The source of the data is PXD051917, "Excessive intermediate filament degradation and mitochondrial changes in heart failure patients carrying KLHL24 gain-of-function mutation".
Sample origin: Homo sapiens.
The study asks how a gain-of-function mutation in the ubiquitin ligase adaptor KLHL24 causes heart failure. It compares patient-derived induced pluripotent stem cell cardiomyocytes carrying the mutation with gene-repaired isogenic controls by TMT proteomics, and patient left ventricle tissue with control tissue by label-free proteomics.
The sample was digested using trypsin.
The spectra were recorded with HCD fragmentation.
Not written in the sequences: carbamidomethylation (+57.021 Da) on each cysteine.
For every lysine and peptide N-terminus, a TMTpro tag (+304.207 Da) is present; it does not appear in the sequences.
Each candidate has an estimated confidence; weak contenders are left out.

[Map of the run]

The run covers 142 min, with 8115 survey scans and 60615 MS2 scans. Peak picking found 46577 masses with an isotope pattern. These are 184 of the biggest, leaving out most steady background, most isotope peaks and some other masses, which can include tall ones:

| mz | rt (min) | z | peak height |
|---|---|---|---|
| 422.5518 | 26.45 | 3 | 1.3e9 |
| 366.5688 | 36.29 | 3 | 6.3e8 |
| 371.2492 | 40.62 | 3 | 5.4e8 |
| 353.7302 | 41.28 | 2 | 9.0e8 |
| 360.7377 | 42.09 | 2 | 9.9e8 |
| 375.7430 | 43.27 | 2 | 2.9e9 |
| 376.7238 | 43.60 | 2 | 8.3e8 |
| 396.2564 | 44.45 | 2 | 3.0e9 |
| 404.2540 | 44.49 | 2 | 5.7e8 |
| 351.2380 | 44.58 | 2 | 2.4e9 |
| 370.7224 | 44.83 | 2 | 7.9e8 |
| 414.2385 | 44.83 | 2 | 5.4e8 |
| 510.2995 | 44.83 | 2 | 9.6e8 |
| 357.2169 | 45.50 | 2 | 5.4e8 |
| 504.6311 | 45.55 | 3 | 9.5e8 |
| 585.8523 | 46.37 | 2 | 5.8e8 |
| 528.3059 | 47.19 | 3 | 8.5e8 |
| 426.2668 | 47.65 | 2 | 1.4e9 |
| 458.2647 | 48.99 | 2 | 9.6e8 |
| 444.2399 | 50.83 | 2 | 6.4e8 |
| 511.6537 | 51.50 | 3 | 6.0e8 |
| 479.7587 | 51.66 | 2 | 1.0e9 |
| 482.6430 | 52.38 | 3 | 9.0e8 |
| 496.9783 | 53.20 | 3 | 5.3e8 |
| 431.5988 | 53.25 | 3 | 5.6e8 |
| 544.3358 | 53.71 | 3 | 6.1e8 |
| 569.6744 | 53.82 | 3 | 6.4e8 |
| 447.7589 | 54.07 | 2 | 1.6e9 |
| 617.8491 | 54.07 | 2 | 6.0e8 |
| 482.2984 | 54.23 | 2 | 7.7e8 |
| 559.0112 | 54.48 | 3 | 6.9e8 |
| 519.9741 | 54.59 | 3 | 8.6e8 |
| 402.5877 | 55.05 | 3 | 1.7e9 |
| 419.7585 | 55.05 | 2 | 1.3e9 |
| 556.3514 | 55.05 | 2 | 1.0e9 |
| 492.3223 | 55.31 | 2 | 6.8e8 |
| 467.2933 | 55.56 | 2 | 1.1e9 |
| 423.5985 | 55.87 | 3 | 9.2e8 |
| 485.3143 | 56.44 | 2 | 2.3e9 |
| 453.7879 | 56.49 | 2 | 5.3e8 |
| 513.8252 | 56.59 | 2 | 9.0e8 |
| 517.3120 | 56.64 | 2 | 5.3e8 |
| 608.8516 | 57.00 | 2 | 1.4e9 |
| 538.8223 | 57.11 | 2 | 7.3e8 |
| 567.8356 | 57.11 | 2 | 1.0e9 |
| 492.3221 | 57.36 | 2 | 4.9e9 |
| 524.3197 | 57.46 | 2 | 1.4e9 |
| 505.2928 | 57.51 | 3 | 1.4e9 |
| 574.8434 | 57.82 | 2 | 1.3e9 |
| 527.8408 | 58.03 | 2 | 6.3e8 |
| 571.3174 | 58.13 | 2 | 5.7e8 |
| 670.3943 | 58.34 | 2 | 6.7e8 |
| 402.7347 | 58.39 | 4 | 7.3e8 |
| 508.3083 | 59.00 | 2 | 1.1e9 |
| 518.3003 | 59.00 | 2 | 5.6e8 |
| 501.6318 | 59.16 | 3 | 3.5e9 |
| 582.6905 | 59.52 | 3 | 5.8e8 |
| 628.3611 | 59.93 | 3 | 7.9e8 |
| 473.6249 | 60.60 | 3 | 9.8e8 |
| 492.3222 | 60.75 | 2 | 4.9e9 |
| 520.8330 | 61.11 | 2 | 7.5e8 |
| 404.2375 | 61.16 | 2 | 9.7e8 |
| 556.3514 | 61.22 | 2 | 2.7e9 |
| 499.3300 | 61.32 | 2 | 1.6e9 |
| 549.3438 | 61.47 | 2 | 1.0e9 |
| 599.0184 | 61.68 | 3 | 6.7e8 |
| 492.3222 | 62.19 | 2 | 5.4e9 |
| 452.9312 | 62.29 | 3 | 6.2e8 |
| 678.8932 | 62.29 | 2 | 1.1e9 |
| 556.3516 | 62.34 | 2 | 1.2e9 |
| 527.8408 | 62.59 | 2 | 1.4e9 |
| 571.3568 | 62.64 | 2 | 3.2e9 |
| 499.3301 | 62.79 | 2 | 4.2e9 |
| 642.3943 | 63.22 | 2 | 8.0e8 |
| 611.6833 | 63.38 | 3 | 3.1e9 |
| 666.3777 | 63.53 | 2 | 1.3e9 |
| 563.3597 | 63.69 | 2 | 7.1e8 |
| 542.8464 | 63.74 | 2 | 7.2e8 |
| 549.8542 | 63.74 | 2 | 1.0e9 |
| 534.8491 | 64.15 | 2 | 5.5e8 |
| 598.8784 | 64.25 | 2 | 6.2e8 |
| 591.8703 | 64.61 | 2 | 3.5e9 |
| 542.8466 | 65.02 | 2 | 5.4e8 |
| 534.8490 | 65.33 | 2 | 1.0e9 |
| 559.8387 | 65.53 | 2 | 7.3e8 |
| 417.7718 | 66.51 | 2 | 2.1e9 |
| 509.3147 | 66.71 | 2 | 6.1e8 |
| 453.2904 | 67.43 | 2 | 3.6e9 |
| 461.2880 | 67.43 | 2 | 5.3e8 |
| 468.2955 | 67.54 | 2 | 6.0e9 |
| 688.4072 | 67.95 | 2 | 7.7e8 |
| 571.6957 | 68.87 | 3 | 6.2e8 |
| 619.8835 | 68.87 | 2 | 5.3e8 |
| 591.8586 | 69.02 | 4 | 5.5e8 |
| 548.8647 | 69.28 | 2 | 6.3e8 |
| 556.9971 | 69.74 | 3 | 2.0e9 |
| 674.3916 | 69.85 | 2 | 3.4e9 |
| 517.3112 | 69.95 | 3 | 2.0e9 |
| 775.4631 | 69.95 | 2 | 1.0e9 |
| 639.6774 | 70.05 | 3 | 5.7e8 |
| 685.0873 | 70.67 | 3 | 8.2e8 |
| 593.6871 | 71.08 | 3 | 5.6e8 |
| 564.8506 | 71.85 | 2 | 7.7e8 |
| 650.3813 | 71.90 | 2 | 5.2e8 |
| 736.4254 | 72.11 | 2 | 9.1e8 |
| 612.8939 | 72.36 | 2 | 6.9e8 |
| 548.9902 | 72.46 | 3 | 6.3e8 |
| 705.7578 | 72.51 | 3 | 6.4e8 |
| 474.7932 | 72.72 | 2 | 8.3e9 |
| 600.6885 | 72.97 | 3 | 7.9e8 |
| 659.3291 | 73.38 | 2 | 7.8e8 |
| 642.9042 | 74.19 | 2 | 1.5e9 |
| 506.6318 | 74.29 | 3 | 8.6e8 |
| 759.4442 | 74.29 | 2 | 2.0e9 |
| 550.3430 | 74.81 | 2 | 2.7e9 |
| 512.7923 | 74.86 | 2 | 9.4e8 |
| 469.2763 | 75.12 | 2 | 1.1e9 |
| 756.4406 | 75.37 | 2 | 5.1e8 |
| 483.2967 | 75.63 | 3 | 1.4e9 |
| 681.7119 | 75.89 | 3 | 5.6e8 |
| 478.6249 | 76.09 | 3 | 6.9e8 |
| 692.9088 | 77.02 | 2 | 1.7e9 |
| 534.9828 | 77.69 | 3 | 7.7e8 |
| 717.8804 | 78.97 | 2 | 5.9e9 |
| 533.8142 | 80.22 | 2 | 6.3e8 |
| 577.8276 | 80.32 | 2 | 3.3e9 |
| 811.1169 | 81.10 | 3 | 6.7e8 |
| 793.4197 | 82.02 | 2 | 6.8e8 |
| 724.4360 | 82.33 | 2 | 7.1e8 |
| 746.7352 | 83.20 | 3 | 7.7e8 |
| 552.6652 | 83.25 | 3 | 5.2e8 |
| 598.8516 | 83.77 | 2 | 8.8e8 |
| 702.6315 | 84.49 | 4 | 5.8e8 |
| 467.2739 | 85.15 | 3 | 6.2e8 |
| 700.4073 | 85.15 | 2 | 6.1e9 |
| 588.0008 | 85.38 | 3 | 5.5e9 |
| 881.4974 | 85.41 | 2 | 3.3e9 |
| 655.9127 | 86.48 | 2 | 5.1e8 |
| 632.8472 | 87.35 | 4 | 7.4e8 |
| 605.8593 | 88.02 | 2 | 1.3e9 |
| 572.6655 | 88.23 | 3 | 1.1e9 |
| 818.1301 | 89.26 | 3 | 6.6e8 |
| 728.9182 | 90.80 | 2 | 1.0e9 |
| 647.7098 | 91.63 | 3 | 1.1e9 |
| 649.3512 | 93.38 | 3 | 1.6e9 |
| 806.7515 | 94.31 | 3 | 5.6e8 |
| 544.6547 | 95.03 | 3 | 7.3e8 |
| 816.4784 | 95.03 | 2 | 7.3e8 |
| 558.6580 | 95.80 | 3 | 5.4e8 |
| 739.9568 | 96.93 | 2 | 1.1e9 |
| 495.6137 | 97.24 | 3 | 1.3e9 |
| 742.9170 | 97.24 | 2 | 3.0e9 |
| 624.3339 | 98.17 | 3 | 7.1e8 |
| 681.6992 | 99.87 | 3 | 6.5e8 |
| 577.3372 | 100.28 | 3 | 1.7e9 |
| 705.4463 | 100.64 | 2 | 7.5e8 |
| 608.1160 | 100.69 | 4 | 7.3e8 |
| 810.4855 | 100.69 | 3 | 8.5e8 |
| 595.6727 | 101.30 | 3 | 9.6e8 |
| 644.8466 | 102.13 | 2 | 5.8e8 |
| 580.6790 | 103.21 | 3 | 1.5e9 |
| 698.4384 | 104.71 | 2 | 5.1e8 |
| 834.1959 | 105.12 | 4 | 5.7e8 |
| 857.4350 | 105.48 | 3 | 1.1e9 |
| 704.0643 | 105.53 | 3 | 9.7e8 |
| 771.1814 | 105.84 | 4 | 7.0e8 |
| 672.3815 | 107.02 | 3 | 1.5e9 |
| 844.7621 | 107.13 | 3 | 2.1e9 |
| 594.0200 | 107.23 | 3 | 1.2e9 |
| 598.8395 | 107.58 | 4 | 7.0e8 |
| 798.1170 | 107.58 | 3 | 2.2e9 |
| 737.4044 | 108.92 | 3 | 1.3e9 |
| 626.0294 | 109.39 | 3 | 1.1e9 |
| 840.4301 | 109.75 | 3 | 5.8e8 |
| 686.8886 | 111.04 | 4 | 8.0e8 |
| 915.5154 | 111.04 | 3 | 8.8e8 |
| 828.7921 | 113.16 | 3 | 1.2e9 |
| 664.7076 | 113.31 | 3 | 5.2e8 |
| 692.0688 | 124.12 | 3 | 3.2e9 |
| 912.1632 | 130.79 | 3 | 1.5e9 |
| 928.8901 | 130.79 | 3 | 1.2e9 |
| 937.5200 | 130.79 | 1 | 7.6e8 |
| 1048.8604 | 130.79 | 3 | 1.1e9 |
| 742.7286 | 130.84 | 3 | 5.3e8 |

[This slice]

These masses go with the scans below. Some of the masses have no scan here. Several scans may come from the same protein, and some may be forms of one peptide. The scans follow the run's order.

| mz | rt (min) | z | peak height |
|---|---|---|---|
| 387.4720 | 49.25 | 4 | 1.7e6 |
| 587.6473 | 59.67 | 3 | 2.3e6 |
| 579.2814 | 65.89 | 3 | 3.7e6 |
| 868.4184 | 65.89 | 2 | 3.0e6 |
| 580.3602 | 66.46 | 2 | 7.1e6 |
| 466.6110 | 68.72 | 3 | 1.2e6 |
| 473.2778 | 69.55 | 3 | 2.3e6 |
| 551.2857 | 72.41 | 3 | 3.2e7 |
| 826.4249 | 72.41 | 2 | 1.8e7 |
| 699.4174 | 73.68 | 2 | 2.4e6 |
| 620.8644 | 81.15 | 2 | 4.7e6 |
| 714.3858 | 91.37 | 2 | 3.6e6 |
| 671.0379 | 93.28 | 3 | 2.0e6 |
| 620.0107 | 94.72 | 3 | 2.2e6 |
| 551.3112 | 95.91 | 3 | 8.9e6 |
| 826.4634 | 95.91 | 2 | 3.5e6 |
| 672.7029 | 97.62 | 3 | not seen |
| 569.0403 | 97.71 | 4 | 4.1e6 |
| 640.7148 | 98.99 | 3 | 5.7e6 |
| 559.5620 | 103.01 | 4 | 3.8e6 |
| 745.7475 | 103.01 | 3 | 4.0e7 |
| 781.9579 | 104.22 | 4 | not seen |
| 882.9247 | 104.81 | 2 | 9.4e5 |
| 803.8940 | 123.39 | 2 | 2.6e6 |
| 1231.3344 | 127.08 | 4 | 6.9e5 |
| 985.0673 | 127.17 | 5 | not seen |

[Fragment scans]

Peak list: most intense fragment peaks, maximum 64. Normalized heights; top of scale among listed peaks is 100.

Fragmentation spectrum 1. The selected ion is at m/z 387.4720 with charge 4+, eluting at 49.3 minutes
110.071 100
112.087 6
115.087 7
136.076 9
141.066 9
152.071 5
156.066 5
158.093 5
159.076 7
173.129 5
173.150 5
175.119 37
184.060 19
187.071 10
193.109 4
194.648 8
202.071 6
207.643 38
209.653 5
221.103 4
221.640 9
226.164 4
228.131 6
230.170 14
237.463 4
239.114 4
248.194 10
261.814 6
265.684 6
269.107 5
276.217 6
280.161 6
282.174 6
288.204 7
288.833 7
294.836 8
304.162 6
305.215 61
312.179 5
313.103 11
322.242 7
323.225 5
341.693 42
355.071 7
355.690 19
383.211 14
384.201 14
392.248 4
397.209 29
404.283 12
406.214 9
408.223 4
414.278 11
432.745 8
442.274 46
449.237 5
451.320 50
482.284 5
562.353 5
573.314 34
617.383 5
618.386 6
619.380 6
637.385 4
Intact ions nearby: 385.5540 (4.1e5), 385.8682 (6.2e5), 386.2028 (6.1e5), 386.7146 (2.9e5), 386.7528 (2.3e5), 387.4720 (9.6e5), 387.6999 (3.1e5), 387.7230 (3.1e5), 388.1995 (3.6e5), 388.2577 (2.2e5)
ID: HMHTVGEK
Confidence in the match: 95%
Fragment ions:
m/z 451.320: y1
m/z 226.164: y1 2+
m/z 637.385: y3
m/z 442.274: b1
m/z 221.640: b1 2+
m/z 573.314: b2
m/z 355.690: b3 2+
m/z 237.463: b3 3+
m/z 406.214: b4 2+
m/z 562.353: y2-H2O
m/z 282.174: y2-NH3 2+
m/z 397.209: b4-H2O 2+
m/z 414.278: a1
m/z 383.211: precursor-NH3 4+
m/z 159.076: int GE-CO
m/z 187.071: int GE
m/z 221.103: int HT-H2O
m/z 239.114: int HT
m/z 269.107: int MH
m/z 110.071: imm(H)
m/z 305.215: whole tag

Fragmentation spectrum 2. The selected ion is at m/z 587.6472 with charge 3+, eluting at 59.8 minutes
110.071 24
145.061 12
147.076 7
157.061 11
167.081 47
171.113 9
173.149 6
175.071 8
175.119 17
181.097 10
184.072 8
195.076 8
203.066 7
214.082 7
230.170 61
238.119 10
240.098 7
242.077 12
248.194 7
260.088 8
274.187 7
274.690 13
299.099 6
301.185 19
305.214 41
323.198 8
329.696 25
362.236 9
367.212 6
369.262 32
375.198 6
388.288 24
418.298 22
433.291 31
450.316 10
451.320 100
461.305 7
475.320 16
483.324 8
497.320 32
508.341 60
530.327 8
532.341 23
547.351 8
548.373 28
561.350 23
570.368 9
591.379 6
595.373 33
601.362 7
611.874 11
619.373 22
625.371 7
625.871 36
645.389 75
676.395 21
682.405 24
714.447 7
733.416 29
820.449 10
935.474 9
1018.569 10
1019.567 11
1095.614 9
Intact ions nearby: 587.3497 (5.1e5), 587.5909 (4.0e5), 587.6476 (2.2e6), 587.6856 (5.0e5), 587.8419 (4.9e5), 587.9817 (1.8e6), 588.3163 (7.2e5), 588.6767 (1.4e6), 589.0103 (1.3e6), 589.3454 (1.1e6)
ID: LGGSGGSN[+0.9840]GSSSGK
Confidence in the match: 90%
Fragment ions:
m/z 451.320: y1
m/z 508.341: y2
m/z 595.373: y3
m/z 682.405: y4
m/z 418.298: b1
m/z 475.320: b2
m/z 532.341: b3
m/z 619.373: b4
m/z 676.395: b5
m/z 733.416: b6
m/z 820.449: b7
m/z 935.474: b8
m/z 601.362: b4-H2O
m/z 591.379: a4
m/z 242.077: int GSN[+0.9840]-H2O
m/z 260.088: int GSN[+0.9840]
m/z 305.214: whole tag

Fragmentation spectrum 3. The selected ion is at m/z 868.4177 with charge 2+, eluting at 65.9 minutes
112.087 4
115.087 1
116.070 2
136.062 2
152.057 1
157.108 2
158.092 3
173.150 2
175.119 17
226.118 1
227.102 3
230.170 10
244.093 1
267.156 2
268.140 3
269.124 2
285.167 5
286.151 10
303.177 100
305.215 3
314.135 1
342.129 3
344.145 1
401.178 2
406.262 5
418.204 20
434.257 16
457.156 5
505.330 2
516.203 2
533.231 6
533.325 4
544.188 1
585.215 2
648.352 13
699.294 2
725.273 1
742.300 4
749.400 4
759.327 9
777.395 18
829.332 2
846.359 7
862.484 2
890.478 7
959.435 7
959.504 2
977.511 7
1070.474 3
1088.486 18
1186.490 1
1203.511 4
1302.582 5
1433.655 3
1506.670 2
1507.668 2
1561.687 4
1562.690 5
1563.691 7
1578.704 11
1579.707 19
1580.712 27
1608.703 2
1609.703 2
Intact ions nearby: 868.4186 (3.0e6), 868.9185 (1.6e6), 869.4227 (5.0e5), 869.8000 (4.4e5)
ID: EVDEISPEDDQR
Confidence in the match: 99%
Fragment ions:
m/z 175.119: y1
m/z 303.177: y2
m/z 418.204: y3
m/z 533.231: y4
m/z 759.327: y6
m/z 846.359: y7
m/z 959.435: y8
m/z 1088.486: y9
m/z 1203.511: y10
m/z 1302.582: y11
m/z 434.257: b1
m/z 533.325: b2
m/z 648.352: b3
m/z 777.395: b4
m/z 890.478: b5
m/z 977.511: b6
m/z 1433.655: b10
m/z 157.108: y1-H2O
m/z 158.092: y1-NH3
m/z 285.167: y2-H2O
m/z 286.151: y2-NH3
m/z 401.178: y3-NH3
m/z 516.203: y4-NH3
m/z 742.300: y6-NH3
m/z 829.332: y7-NH3
m/z 1070.474: y9-H2O
m/z 1186.490: y10-NH3
m/z 959.504: b6-H2O
m/z 406.262: a1
m/z 505.330: a2
m/z 749.400: a4
m/z 862.484: a5
m/z 227.102: int PE
m/z 244.093: int DQ
m/z 314.135: int SPE
m/z 342.129: int PED
m/z 344.145: int VDE
m/z 457.156: int PEDD
m/z 585.215: int PEDDQ
m/z 112.087: imm(R-NH3)
m/z 305.215: whole tag

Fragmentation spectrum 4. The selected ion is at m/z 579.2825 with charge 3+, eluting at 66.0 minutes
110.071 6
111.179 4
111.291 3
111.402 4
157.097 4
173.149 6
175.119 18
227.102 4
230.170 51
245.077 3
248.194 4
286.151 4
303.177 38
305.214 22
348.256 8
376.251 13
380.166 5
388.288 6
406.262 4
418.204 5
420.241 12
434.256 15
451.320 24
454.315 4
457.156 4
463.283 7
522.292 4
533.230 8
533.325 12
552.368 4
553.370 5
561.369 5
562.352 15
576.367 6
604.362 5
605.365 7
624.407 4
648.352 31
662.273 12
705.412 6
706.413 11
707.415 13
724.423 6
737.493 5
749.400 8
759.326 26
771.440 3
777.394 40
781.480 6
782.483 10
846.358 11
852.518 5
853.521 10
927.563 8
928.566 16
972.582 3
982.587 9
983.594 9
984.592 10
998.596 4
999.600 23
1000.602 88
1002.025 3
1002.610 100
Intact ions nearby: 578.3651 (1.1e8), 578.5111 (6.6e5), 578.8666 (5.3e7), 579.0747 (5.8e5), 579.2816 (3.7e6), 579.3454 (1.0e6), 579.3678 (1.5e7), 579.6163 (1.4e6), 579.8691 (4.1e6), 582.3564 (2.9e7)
The same neutral mass as scan 3, in a different charge state and at about the same time. Recurring here: that scan's b3, b4, y1, y2, y3, y4, y6 and y7.
ID: EVDEISPEDDQR
Confidence in the match: 99%
Fragment ions:
m/z 175.119: y1
m/z 303.177: y2
m/z 418.204: y3
m/z 533.230: y4
m/z 662.273: y5
m/z 759.326: y6
m/z 380.166: y6 2+
m/z 846.358: y7
m/z 434.256: b1
m/z 533.325: b2
m/z 648.352: b3
m/z 777.394: b4
m/z 286.151: y2-NH3
m/z 406.262: a1
m/z 749.400: a4
m/z 457.156: int PEDD
m/z 305.214: whole tag

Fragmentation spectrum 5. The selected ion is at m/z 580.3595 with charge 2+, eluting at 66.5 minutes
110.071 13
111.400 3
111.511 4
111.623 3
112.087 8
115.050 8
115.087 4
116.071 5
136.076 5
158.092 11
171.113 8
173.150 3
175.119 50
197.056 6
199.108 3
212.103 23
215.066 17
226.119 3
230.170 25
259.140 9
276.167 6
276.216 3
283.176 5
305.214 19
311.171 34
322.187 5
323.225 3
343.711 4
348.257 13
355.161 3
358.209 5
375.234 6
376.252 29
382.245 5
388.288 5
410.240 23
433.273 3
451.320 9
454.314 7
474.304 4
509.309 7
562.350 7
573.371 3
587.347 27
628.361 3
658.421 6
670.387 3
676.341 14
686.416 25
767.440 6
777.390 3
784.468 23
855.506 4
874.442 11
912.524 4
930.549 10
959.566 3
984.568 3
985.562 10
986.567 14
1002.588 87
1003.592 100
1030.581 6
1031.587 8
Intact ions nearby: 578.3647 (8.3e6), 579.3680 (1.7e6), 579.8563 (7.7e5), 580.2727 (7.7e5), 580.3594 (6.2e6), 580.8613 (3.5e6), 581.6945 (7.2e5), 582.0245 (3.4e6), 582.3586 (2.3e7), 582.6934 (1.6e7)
ID: APNVVVTR
Confidence in the match: 99%
Fragment ions:
m/z 175.119: y1
m/z 276.167: y2
m/z 375.234: y3
m/z 474.304: y4
m/z 573.371: y5
m/z 784.468: y7
m/z 376.252: b1
m/z 587.347: b3
m/z 686.416: b4
m/z 158.092: y1-NH3
m/z 259.140: y2-NH3
m/z 358.209: y3-NH3
m/z 670.387: y6-NH3
m/z 767.440: y7-NH3
m/z 348.257: a1
m/z 658.421: a4
m/z 311.171: int PNV
m/z 410.240: int PNVV
m/z 509.309: int PNVVV
m/z 112.087: imm(R-NH3)
m/z 305.214: whole tag

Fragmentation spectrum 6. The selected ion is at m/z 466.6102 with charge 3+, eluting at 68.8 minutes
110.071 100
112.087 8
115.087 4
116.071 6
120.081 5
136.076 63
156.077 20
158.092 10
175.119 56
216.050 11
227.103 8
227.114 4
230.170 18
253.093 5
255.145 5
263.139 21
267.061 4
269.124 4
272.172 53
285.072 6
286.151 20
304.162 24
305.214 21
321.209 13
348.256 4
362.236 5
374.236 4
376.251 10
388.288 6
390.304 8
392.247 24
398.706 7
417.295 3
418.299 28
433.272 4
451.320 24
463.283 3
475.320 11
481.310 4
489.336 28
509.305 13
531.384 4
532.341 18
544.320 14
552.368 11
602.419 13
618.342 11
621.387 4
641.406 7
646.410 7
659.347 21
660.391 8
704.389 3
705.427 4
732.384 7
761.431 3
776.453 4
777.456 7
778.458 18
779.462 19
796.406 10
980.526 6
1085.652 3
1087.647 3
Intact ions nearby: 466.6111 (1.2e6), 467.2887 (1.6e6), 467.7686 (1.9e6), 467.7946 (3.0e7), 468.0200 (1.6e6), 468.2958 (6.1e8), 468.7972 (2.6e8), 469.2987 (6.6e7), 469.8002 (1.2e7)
ID: LALHDQQLR
Confidence in the match: 98%
Fragment ions:
m/z 175.119: y1
m/z 544.320: y4
m/z 659.347: y5
m/z 796.406: y6
m/z 398.706: y6 2+
m/z 980.526: y8
m/z 418.299: b1
m/z 489.336: b2
m/z 602.419: b3
m/z 158.092: y1-NH3
m/z 390.304: a1
m/z 110.071: imm(H)
m/z 112.087: imm(R-NH3)
m/z 305.214: whole tag

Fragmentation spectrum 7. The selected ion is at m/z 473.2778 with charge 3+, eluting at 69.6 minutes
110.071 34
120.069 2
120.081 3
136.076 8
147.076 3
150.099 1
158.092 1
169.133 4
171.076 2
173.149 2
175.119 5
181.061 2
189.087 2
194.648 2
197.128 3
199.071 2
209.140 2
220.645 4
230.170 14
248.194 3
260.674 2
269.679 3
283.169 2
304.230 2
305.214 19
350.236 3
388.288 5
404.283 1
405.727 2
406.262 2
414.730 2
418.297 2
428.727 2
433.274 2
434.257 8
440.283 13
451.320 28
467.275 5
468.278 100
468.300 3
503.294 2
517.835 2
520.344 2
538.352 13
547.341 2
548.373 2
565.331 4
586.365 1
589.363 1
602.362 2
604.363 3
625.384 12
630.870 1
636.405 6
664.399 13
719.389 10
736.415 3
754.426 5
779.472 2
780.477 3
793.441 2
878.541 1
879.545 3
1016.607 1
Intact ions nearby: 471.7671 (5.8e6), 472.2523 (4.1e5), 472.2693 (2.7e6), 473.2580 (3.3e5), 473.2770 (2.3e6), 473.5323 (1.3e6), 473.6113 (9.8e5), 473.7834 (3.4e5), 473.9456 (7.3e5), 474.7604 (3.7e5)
ID: YPVESSK
Confidence in the match: 99%
Fragment ions:
m/z 451.320: y1
m/z 538.352: y2
m/z 269.679: y2 2+
m/z 625.384: y3
m/z 754.426: y4
m/z 468.278: b1
m/z 565.331: b2
m/z 664.399: b3
m/z 793.441: b4
m/z 520.344: y2-H2O
m/z 260.674: y2-H2O 2+
m/z 736.415: y4-H2O
m/z 440.283: a1
m/z 636.405: a3
m/z 467.275: precursor-H2O 3+
m/z 169.133: int PV-CO
m/z 197.128: int PV
m/z 136.076: imm(Y)
m/z 305.214: whole tag

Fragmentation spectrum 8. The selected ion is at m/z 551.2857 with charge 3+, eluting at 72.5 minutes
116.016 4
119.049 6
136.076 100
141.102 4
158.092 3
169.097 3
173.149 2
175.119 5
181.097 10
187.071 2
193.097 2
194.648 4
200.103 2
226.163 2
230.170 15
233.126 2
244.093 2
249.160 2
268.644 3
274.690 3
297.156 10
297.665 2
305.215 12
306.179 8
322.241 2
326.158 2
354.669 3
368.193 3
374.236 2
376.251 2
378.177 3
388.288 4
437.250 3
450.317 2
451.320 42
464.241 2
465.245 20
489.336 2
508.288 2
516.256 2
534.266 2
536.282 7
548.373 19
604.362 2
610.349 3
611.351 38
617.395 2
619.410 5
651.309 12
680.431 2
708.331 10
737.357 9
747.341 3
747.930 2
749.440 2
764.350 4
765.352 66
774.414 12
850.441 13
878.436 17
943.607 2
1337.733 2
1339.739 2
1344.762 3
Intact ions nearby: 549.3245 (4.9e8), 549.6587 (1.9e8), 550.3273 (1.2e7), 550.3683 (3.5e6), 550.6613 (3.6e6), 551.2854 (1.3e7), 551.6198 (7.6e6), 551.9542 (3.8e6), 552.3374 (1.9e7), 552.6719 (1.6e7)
ID: CADGGLYCK
Confidence in the match: 99%
Fragment ions:
m/z 451.320: y1
m/z 226.163: y1 2+
m/z 611.351: y2
m/z 306.179: y2 2+
m/z 774.414: y3
m/z 465.245: b1
m/z 536.282: b2
m/z 651.309: b3
m/z 708.331: b4
m/z 765.352: b5
m/z 878.436: b6
m/z 297.665: y2-NH3 2+
m/z 747.341: b5-H2O
m/z 437.250: a1
m/z 508.288: a2
m/z 737.357: a5
m/z 850.441: a6
m/z 187.071: int AD
m/z 244.093: int ADG
m/z 136.076: imm(Y)
m/z 305.215: whole tag

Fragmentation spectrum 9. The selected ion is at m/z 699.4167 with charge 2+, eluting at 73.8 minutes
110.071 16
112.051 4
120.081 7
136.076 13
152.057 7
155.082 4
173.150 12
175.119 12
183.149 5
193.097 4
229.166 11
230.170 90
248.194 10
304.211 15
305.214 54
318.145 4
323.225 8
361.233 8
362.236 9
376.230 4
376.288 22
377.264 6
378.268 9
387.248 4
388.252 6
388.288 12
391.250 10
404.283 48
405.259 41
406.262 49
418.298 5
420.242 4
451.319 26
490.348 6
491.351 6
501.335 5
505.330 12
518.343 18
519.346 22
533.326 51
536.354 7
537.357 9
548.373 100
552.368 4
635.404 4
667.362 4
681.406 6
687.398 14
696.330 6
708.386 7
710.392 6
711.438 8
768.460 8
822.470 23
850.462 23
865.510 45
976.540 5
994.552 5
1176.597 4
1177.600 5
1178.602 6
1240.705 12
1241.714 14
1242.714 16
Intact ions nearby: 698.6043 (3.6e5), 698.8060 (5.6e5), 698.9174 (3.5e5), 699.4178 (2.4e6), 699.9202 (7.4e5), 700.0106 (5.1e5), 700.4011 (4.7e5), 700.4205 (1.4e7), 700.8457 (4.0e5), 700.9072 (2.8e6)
ID: VEPGYPK
Confidence in the match: 99%
Fragment ions:
m/z 451.319: y1
m/z 548.373: y2
m/z 711.438: y3
m/z 768.460: y4
m/z 865.510: y5
m/z 994.552: y6
m/z 404.283: b1
m/z 533.326: b2
m/z 687.398: b4
m/z 850.462: b5
m/z 976.540: y6-H2O
m/z 376.288: a1
m/z 505.330: a2
m/z 822.470: a5
m/z 318.145: int PGY
m/z 136.076: imm(Y)
m/z 305.214: whole tag

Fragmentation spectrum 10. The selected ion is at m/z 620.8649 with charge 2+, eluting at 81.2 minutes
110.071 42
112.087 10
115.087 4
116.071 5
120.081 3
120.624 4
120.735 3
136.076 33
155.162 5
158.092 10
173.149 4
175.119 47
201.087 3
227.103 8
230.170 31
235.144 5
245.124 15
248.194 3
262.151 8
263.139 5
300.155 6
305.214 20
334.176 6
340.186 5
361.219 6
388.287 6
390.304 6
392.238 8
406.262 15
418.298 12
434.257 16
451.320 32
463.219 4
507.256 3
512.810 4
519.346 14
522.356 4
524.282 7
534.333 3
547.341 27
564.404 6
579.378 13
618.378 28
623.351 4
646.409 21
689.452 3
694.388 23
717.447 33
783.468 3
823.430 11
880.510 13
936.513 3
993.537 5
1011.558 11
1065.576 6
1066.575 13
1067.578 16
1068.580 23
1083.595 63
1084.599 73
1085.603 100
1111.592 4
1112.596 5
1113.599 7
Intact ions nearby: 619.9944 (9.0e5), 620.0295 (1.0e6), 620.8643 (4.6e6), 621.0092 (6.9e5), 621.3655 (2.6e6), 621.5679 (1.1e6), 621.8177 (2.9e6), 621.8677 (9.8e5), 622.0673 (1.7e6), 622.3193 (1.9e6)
ID: IEAVYVSR
Confidence in the match: 99%
Fragment ions:
m/z 175.119: y1
m/z 262.151: y2
m/z 361.219: y3
m/z 524.282: y4
m/z 623.351: y5
m/z 694.388: y6
m/z 823.430: y7
m/z 418.298: b1
m/z 547.341: b2
m/z 618.378: b3
m/z 717.447: b4
m/z 880.510: b5
m/z 158.092: y1-NH3
m/z 245.124: y2-NH3
m/z 507.256: y4-NH3
m/z 390.304: a1
m/z 519.346: a2
m/z 689.452: a4
m/z 300.155: int EAV
m/z 334.176: int AVY
m/z 463.219: int EAVY
m/z 112.087: imm(R-NH3)
m/z 136.076: imm(Y)
m/z 305.214: whole tag

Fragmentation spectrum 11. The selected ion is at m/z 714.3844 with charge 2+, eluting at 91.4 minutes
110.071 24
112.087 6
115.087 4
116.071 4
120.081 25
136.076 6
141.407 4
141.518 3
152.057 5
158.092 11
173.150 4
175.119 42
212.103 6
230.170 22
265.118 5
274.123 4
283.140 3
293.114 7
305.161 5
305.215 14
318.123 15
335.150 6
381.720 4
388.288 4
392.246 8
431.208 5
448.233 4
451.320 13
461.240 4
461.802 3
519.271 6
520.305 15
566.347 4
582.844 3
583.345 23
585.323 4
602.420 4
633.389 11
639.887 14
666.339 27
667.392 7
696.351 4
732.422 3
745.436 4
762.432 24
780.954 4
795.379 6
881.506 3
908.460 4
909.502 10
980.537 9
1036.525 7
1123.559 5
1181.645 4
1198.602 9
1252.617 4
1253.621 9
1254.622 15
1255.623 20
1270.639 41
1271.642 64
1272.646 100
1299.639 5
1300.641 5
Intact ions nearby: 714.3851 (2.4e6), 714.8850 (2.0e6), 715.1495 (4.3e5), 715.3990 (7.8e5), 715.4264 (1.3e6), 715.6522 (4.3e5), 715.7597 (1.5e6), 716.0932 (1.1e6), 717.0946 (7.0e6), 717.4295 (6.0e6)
ID: SQIEFALCR
Confidence in the match: 99%
Fragment ions:
m/z 175.119: y1
m/z 335.150: y2
m/z 448.233: y3
m/z 519.271: y4
m/z 666.339: y5
m/z 795.379: y6
m/z 908.460: y7
m/z 1036.525: y8
m/z 392.246: b1
m/z 520.305: b2
m/z 633.389: b3
m/z 762.432: b4
m/z 909.502: b5
m/z 980.537: b6
m/z 158.092: y1-NH3
m/z 318.123: y2-NH3
m/z 431.208: y3-NH3
m/z 881.506: a5
m/z 461.240: int IEFA
m/z 112.087: imm(R-NH3)
m/z 120.081: imm(F)
m/z 305.215: whole tag

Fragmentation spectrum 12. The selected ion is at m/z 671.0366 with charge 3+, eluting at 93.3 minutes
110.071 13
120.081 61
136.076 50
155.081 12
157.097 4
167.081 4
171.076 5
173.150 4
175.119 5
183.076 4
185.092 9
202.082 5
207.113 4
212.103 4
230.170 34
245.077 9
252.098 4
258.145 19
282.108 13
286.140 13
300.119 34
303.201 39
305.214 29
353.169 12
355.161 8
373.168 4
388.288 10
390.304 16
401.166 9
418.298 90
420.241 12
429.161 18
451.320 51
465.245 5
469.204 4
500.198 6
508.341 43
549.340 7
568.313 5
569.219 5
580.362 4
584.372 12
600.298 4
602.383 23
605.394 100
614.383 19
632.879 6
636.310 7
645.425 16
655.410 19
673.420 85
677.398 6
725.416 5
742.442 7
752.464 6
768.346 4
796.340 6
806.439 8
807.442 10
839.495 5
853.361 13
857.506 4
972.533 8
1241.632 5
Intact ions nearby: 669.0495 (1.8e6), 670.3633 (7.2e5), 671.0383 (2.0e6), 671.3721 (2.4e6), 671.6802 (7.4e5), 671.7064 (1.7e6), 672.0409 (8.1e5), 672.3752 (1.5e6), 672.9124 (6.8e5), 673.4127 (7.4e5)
ID: LPSAPSDEASFPGK
Confidence in the match: 99%
Fragment ions:
m/z 451.320: y1
m/z 508.341: y2
m/z 605.394: y3
m/z 303.201: y3 2+
m/z 752.464: y4
m/z 839.495: y5
m/z 1241.632: y9
m/z 418.298: b1
m/z 602.383: b3
m/z 673.420: b4
m/z 857.506: b6
m/z 972.533: b7
m/z 584.372: b3-H2O
m/z 655.410: b4-H2O
m/z 390.304: a1
m/z 645.425: a4
m/z 155.081: int PG
m/z 157.097: int PS-CO
m/z 167.081: int PS-H2O
m/z 185.092: int PS
m/z 245.077: int DE
m/z 282.108: int PSD-H2O
m/z 300.119: int PSD
m/z 429.161: int PSDE
m/z 500.198: int PSDEA
m/z 120.081: imm(F)
m/z 305.214: whole tag

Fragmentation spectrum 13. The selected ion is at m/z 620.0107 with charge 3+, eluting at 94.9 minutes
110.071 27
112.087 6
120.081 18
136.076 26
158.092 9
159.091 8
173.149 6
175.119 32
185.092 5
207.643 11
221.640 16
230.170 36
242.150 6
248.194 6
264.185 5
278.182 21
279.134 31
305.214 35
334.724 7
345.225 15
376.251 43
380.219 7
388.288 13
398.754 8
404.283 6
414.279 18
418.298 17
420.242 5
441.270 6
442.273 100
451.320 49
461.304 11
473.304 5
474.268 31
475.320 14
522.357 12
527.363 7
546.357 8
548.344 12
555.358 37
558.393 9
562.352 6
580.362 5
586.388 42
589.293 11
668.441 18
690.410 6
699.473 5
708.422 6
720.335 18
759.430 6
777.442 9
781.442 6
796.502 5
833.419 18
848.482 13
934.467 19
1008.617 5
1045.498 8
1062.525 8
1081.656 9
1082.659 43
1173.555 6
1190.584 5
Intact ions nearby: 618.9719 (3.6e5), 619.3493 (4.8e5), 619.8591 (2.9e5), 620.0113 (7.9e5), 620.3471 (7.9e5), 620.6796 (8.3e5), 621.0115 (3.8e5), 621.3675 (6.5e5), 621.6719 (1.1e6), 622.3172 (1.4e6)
ID: HILQQTLMDEGLR
Confidence in the match: 99%
Fragment ions:
m/z 175.119: y1
m/z 345.225: y3
m/z 474.268: y4
m/z 589.293: y5
m/z 720.335: y6
m/z 833.419: y7
m/z 934.467: y8
m/z 1062.525: y9
m/z 1190.584: y10
m/z 442.273: b1
m/z 221.640: b1 2+
m/z 555.358: b2
m/z 278.182: b2 2+
m/z 668.441: b3
m/z 334.724: b3 2+
m/z 796.502: b4
m/z 398.754: b4 2+
m/z 158.092: y1-NH3
m/z 1045.498: y9-NH3
m/z 1173.555: y10-NH3
m/z 414.279: a1
m/z 527.363: a2
m/z 242.150: int LQ
m/z 110.071: imm(H)
m/z 112.087: imm(R-NH3)
m/z 305.214: whole tag

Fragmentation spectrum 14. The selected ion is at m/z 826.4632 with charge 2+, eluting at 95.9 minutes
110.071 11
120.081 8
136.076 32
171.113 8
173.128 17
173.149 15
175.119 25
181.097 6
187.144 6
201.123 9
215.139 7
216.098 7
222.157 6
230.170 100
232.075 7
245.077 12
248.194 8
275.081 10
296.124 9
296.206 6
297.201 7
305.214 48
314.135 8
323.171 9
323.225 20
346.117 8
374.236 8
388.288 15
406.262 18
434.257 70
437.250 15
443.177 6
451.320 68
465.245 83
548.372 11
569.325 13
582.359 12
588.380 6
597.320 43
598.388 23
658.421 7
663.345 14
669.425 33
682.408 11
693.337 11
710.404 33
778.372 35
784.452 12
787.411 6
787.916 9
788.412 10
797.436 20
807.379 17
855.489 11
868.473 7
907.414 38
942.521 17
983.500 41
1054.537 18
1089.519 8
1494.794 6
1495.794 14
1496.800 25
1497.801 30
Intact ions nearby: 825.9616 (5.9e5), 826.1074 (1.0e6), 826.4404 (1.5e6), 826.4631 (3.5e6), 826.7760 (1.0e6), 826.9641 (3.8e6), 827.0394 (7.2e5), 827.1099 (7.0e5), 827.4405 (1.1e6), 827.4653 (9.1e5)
ID: EYLSADAFK
Confidence in the match: 99%
Fragment ions:
m/z 451.320: y1
m/z 598.388: y2
m/z 669.425: y3
m/z 784.452: y4
m/z 855.489: y5
m/z 942.521: y6
m/z 434.257: b1
m/z 597.320: b2
m/z 710.404: b3
m/z 797.436: b4
m/z 868.473: b5
m/z 983.500: b6
m/z 1054.537: b7
m/z 406.262: a1
m/z 569.325: a2
m/z 682.408: a3
m/z 120.081: imm(F)
m/z 136.076: imm(Y)
m/z 305.214: whole tag

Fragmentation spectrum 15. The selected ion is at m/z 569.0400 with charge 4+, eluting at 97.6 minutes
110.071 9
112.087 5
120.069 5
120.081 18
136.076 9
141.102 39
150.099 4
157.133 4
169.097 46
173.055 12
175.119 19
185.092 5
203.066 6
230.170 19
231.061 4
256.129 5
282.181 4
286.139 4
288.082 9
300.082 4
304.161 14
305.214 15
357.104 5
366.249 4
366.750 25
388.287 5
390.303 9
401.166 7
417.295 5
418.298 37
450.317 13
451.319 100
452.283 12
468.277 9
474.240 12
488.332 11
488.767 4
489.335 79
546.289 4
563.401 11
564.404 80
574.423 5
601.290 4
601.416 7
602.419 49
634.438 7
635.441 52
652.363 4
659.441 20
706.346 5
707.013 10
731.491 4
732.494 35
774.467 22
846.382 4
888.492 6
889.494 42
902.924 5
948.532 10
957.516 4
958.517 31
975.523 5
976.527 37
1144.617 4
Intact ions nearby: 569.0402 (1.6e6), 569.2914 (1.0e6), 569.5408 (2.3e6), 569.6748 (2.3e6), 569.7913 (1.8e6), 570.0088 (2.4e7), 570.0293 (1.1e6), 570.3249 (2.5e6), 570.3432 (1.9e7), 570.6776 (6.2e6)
ID: FLNNFDRDMNRLEER
Confidence in the match: 90%
Fragment ions:
m/z 175.119: y1
m/z 304.161: y2
m/z 546.289: y4
m/z 474.240: y7 2+
m/z 452.283: b1
m/z 601.290: y9-NH3 2+
m/z 846.382: y13-NH3 2+
m/z 902.924: y14-NH3 2+
m/z 112.087: imm(R-NH3)
m/z 120.081: imm(F)
m/z 305.214: whole tag

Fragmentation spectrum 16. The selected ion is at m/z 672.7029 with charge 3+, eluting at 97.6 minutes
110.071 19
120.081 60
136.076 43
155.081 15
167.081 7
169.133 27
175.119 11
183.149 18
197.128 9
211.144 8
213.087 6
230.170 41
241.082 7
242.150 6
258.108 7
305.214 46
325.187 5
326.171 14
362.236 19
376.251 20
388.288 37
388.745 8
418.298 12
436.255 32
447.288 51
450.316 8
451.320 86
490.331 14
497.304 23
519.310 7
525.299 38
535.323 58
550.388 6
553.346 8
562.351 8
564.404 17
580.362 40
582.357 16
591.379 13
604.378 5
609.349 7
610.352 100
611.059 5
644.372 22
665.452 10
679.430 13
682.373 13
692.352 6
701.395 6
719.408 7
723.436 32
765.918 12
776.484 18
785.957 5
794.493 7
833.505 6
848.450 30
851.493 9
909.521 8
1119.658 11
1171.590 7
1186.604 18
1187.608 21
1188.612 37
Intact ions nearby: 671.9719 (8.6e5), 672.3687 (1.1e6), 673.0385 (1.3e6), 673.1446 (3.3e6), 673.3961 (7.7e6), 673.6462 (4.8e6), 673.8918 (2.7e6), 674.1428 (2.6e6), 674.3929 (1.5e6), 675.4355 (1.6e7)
ID: MVPSEFSTGPVEK
Confidence in the match: 99%
Fragment ions:
m/z 451.320: y1
m/z 580.362: y2
m/z 679.430: y3
m/z 776.484: y4
m/z 388.745: y4 2+
m/z 833.505: y5
m/z 436.255: b1
m/z 535.323: b2
m/z 719.408: b4
m/z 848.450: b5
m/z 562.351: y2-H2O
m/z 701.395: b4-H2O
m/z 604.378: a3
m/z 326.171: int PVE
m/z 120.081: imm(F)
m/z 305.214: whole tag
Looks chimeric with: AAYLQETGKPLDETLK, charge 4, m/z 673.15; its peaks: b2 447.288, y2 564.404, b3 610.352, y3 665.452, b4 723.436, y4 794.493, b5 851.493, y5 909.521, y7 1119.658

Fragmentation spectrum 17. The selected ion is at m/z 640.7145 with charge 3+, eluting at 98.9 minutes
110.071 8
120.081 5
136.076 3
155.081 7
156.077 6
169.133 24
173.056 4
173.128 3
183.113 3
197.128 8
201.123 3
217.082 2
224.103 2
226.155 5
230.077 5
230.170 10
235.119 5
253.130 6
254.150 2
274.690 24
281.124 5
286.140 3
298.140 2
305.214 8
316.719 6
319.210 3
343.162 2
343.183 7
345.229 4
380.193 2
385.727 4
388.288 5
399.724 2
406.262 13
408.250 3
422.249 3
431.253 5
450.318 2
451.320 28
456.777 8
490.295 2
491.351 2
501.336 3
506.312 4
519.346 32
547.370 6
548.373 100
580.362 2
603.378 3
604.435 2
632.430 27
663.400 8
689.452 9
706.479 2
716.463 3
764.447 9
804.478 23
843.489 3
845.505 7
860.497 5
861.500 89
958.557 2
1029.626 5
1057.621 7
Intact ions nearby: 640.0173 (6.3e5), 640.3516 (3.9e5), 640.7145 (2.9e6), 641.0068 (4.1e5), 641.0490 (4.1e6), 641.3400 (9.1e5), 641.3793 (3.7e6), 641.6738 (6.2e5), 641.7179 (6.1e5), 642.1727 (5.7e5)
ID: TLLGDGPVVTDPK
Confidence in the match: 99%
Fragment ions:
m/z 451.320: y1
m/z 548.373: y2
m/z 274.690: y2 2+
m/z 663.400: y3
m/z 764.447: y4
m/z 406.262: b1
m/z 519.346: b2
m/z 632.430: b3
m/z 689.452: b4
m/z 804.478: b5
m/z 861.500: b6
m/z 958.557: b7
m/z 1057.621: b8
m/z 845.505: y5-H2O
m/z 501.336: b2-H2O
m/z 843.489: b6-H2O
m/z 491.351: a2
m/z 604.435: a3
m/z 1029.626: a8
m/z 155.081: int GP
m/z 169.133: int PV-CO
m/z 173.056: int GD
m/z 173.128: int VT-CO
m/z 183.113: int VT-H2O
m/z 197.128: int PV
m/z 201.123: int VT
m/z 217.082: int TD
m/z 230.077: int GDG
m/z 254.150: int GPV
m/z 286.140: int LGD
m/z 343.162: int LGDG
m/z 305.214: whole tag

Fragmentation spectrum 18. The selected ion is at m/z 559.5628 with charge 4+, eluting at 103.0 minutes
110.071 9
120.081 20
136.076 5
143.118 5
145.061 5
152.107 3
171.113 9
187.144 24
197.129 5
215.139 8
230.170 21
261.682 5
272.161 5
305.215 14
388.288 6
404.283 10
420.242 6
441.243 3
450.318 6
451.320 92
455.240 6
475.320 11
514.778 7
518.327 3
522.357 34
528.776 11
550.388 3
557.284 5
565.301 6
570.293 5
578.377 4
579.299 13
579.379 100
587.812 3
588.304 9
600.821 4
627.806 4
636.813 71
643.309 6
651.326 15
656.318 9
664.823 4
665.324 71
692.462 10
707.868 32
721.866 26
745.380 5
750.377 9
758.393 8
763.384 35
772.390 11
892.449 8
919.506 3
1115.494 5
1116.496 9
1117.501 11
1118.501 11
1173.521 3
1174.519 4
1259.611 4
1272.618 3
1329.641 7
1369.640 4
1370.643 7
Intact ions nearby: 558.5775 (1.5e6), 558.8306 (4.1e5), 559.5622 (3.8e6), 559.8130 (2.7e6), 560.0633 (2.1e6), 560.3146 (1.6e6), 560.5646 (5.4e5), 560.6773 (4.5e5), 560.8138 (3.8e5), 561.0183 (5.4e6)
ID: DREGFFTN[+0.9840]GLTLGAK
Confidence in the match: 99%
Fragment ions:
m/z 451.320: y1
m/z 522.357: y2
m/z 261.682: y2 2+
m/z 579.379: y3
m/z 692.462: y4
m/z 420.242: b1
m/z 455.240: b5 2+
m/z 528.776: b6 2+
m/z 579.299: b7 2+
m/z 1272.618: b8
m/z 636.813: b8 2+
m/z 1329.641: b9
m/z 665.324: b9 2+
m/z 721.866: b10 2+
m/z 772.390: b11 2+
m/z 745.380: b4-NH3
m/z 892.449: b5-NH3
m/z 570.293: b7-H2O 2+
m/z 627.806: b8-H2O 2+
m/z 656.318: b9-H2O 2+
m/z 763.384: b11-H2O 2+
m/z 143.118: int GL-CO
m/z 171.113: int GL
m/z 187.144: int LT-CO
m/z 197.129: int LT-H2O
m/z 215.139: int LT
m/z 272.161: int GLT
m/z 120.081: imm(F)
m/z 305.215: whole tag

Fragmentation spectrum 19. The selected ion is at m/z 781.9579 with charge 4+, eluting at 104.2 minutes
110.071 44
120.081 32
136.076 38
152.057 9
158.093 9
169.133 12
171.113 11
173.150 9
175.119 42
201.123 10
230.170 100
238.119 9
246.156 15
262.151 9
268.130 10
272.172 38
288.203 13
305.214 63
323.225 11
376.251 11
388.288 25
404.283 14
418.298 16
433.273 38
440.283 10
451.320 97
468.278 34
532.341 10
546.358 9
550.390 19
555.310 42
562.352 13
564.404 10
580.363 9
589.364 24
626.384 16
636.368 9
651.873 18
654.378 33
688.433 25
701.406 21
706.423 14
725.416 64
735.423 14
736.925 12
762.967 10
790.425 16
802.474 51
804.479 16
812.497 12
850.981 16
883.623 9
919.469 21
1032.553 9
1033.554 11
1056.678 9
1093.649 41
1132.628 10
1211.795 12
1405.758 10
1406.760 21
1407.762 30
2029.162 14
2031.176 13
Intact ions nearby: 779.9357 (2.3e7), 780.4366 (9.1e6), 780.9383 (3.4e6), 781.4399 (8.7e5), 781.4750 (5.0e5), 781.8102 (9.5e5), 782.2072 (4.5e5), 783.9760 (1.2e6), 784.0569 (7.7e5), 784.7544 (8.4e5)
ID: QVGVNPTSIDSVVIGKDQEVK
Confidence in the match: 99%
Fragment ions:
m/z 451.320: y1
m/z 550.390: y2
m/z 706.423: y7 2+
m/z 762.967: y8 2+
m/z 812.497: y9 2+
m/z 433.273: b1
m/z 532.341: b2
m/z 589.364: b3
m/z 688.433: b4
m/z 802.474: b5
m/z 305.214: whole tag
Looks chimeric with: QLEDELVSLQKK, charge 3, m/z 781.48; its peaks: b2 546.358, b4 790.425, y2 883.623, b5 919.469, b6 1032.553, y5 1211.795

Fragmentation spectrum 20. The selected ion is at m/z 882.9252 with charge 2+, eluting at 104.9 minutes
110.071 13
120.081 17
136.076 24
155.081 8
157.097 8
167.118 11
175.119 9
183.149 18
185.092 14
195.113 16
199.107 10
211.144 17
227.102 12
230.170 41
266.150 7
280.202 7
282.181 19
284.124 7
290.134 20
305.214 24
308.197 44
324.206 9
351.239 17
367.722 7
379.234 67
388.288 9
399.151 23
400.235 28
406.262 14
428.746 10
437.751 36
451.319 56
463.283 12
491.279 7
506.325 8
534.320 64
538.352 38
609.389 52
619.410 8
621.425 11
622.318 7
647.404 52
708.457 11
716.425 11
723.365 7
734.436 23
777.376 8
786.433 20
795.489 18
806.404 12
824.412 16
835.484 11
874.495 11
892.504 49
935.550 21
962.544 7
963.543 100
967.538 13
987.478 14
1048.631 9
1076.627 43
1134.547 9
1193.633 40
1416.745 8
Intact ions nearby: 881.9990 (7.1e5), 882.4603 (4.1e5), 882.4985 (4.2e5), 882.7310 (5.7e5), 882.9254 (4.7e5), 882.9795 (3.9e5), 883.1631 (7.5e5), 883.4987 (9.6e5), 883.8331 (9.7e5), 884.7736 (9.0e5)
ID: GEMTTYFLNGGPSS
Confidence in the match: 90%
Fragment ions:
m/z 290.134: y3
m/z 491.279: b2
m/z 622.318: b3
m/z 723.365: b4
m/z 824.412: b5
m/z 987.478: b6
m/z 1134.547: b7
m/z 806.404: b5-H2O
m/z 463.283: a2
m/z 120.081: imm(F)
m/z 136.076: imm(Y)
m/z 305.214: whole tag
Looks chimeric with: TGALSTGALPPLAPEGDSVASK, charge 3, m/z 883.16; its peaks: y1 451.319, b3 534.320, y2 538.352, y3 609.389, b4 647.404, y4 708.457, b5 734.436, y5 795.489, b6 835.484, b7 892.504, b8 963.543, y7 967.538, b9 1076.627, y9 1193.633

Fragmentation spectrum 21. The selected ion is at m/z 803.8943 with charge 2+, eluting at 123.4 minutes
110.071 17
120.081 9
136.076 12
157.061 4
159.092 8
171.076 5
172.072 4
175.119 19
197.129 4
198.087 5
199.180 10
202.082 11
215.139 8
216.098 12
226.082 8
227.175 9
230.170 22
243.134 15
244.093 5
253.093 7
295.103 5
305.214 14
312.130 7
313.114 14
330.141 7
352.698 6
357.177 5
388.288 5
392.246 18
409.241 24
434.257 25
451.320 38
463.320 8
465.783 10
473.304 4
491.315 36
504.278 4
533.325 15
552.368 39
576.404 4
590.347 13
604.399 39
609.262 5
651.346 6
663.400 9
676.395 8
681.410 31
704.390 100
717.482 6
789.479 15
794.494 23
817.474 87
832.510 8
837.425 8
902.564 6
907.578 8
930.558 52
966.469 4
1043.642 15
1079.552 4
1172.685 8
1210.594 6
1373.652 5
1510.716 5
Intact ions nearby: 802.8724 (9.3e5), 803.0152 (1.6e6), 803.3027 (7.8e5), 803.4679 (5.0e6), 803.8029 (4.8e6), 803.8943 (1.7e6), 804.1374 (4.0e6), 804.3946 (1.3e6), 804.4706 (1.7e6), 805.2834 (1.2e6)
ID: unidentified
Several fragments fit a peptide of similar m/z: EVGNLLLENSQLLETK, charge 3, m/z 803.47; its peaks: y1 451.320, b2 533.325, y2 552.368, b3 590.347, y3 681.410, b4 704.390, y4 794.494, b5 817.474, y5 907.578, b6 930.558, b7 1043.642, b8 1172.685

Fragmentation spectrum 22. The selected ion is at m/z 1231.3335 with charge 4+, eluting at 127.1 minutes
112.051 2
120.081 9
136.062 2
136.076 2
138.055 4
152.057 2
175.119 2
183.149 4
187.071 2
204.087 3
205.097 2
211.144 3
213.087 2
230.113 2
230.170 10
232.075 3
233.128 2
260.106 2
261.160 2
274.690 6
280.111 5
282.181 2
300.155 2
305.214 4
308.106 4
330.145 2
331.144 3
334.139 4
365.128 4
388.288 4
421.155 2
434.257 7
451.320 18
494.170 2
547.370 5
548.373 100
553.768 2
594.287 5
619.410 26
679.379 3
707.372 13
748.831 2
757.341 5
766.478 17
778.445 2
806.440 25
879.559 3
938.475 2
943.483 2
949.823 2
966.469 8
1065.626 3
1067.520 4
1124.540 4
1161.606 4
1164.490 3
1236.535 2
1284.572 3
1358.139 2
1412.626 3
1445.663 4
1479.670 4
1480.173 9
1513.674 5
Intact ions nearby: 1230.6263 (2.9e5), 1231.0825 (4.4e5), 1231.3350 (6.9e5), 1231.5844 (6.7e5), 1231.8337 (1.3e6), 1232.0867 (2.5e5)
ID: ECLVCTGCQTPLAGQQFTSRDEDPYCVACFGELFAPK at M+2
Confidence in the match: 90%
Fragment ions:
m/z 451.320: y1
m/z 548.373: y2
m/z 274.690: y2 2+
m/z 619.410: y3
m/z 766.478: y4
m/z 879.559: y5
m/z 1065.626: y7
m/z 434.257: b1
m/z 594.287: b2
m/z 707.372: b3
m/z 806.440: b4
m/z 966.469: b5
m/z 1067.520: b6
m/z 1124.540: b7
m/z 1284.572: b8
m/z 1412.626: b9
m/z 1513.674: b10
m/z 1479.670: b23 2+
m/z 679.379: a3
m/z 778.445: a4
m/z 938.475: a5
m/z 183.149: int PL-CO
m/z 187.071: int GE
m/z 205.097: int FG
m/z 211.144: int PL
m/z 213.087: int DP
m/z 230.113: int QT
m/z 232.075: int AC
m/z 260.106: int VC
m/z 261.160: int LF
m/z 280.111: int CF-CO
m/z 282.181: int PLA
m/z 300.155: int GEL
m/z 308.106: int CF
m/z 331.144: int CVA
m/z 334.139: int FGE
m/z 365.128: int CFG
m/z 421.155: int PYC
m/z 494.170: int CFGE
m/z 120.081: imm(F)
m/z 136.076: imm(Y)
m/z 305.214: whole tag
m/z 1480.173: b23 2+ isotope

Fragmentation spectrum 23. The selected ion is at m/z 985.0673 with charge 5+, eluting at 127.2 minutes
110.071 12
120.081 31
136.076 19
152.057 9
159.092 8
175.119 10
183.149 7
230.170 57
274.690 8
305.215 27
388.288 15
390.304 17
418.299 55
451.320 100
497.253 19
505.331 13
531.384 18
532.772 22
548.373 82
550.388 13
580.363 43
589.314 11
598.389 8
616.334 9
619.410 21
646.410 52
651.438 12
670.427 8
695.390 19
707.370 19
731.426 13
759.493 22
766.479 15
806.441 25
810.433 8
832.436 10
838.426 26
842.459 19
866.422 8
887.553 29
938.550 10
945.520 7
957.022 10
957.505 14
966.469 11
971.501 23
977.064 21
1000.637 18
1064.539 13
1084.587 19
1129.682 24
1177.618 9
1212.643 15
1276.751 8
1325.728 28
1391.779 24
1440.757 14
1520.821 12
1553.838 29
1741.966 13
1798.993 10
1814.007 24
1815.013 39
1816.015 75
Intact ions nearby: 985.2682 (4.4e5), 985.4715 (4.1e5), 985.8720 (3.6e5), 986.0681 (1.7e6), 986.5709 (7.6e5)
ID: ECLVCTGCQTPLAGQQFTSRDEDPYCVACFGELFAPK at M+1
Confidence in the match: 60%
Fragment ions:
m/z 451.320: y1
m/z 548.373: y2
m/z 274.690: y2 2+
m/z 619.410: y3
m/z 766.479: y4
m/z 707.370: b3
m/z 806.441: b4
m/z 966.469: b5
m/z 120.081: imm(F)
m/z 136.076: imm(Y)
m/z 305.215: whole tag

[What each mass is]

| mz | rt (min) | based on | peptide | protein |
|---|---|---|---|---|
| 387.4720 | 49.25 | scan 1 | HMHTVGEK | APTX |
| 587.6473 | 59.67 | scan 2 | LGGSGGSN[+0.9840]GSSSGK | RBM15 |
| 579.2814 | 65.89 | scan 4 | EVDEISPEDDQR | RBM15 |
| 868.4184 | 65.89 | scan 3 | EVDEISPEDDQR | RBM15 |
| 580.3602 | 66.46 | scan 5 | APNVVVTR | ARHGDIB |
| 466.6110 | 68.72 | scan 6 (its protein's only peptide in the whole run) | LALHDQQLR | VMAC (rests on one peptide) |
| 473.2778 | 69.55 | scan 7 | YPVESSK | ECPAS |
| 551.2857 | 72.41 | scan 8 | CADGGLYCK | GBE1 |
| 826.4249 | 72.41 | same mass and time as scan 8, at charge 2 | CADGGLYCK | GBE1 |
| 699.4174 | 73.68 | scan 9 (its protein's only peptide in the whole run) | VEPGYPK | MMP14 (rests on one peptide) |
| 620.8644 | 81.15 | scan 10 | IEAVYVSR | RBM15 |
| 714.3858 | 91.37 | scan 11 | SQIEFALCR | ERAP1 |
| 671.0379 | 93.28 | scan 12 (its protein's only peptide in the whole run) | LPSAPSDEASFPGK | FHIP2B (rests on one peptide) |
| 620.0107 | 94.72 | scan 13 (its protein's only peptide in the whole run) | HILQQTLMDEGLR | NAB2 (rests on one peptide) |
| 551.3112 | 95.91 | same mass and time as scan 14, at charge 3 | EYLSADAFK | ERAP1 |
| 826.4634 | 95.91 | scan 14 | EYLSADAFK | ERAP1 |
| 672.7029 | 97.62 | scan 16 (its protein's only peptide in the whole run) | MVPSEFSTGPVEK | INO80C (rests on one peptide) |
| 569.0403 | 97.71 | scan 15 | FLNNFDRDMNRLEER | GBE1 |
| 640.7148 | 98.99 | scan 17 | TLLGDGPVVTDPK | ARHGDIB |
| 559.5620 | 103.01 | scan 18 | DREGFFTN[+0.9840]GLTLGAK | PFN2 |
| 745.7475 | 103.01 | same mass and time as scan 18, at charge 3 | DREGFFTN[+0.9840]GLTLGAK | PFN2 |
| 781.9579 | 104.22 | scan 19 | QVGVNPTSIDSVVIGKDQEVK | APTX |
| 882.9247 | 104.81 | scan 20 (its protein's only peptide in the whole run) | GEMTTYFLNGGPSS | ADCY6 (rests on one peptide) |
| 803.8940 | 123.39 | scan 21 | no label | - |
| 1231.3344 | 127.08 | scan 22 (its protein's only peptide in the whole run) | ECLVCTGCQTPLAGQQFTSRDEDPYCVACFGELFAPK at M+2 | FHL3 (rests on one peptide) |
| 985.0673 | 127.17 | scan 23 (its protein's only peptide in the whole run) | ECLVCTGCQTPLAGQQFTSRDEDPYCVACFGELFAPK at M+1 (uncertain) | FHL3, if the peptide is right (rests on one peptide) |

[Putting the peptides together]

- Scans 1 and 19: 2 peptides of Aprataxin (APTX, Q7Z2E3). These scans cover residues 74-94 and 240-247 of its 356 residues.
- Scans 2, 3, 4 and 10: 3 peptides of RNA-binding protein 15 (RBM15, Q96T37). These scans cover residues 74-87, 247-254 and 360-371 of its 977 residues.
- Scans 5 and 17: 2 peptides of Rho GDP-dissociation inhibitor 2 (ARHGDIB, P52566). These scans cover residues 51-71 of its 201 residues.
- Scans 8 and 15: 2 peptides of 1,4-alpha-glucan-branching enzyme (GBE1, Q04446). These scans cover residues 81-89 and 579-593 of its 702 residues.
- Scans 11 and 14: 2 peptides of Endoplasmic reticulum aminopeptidase 1 (ERAP1, Q9NZ08). These scans cover residues 450-458 and 799-807 of its 941 residues.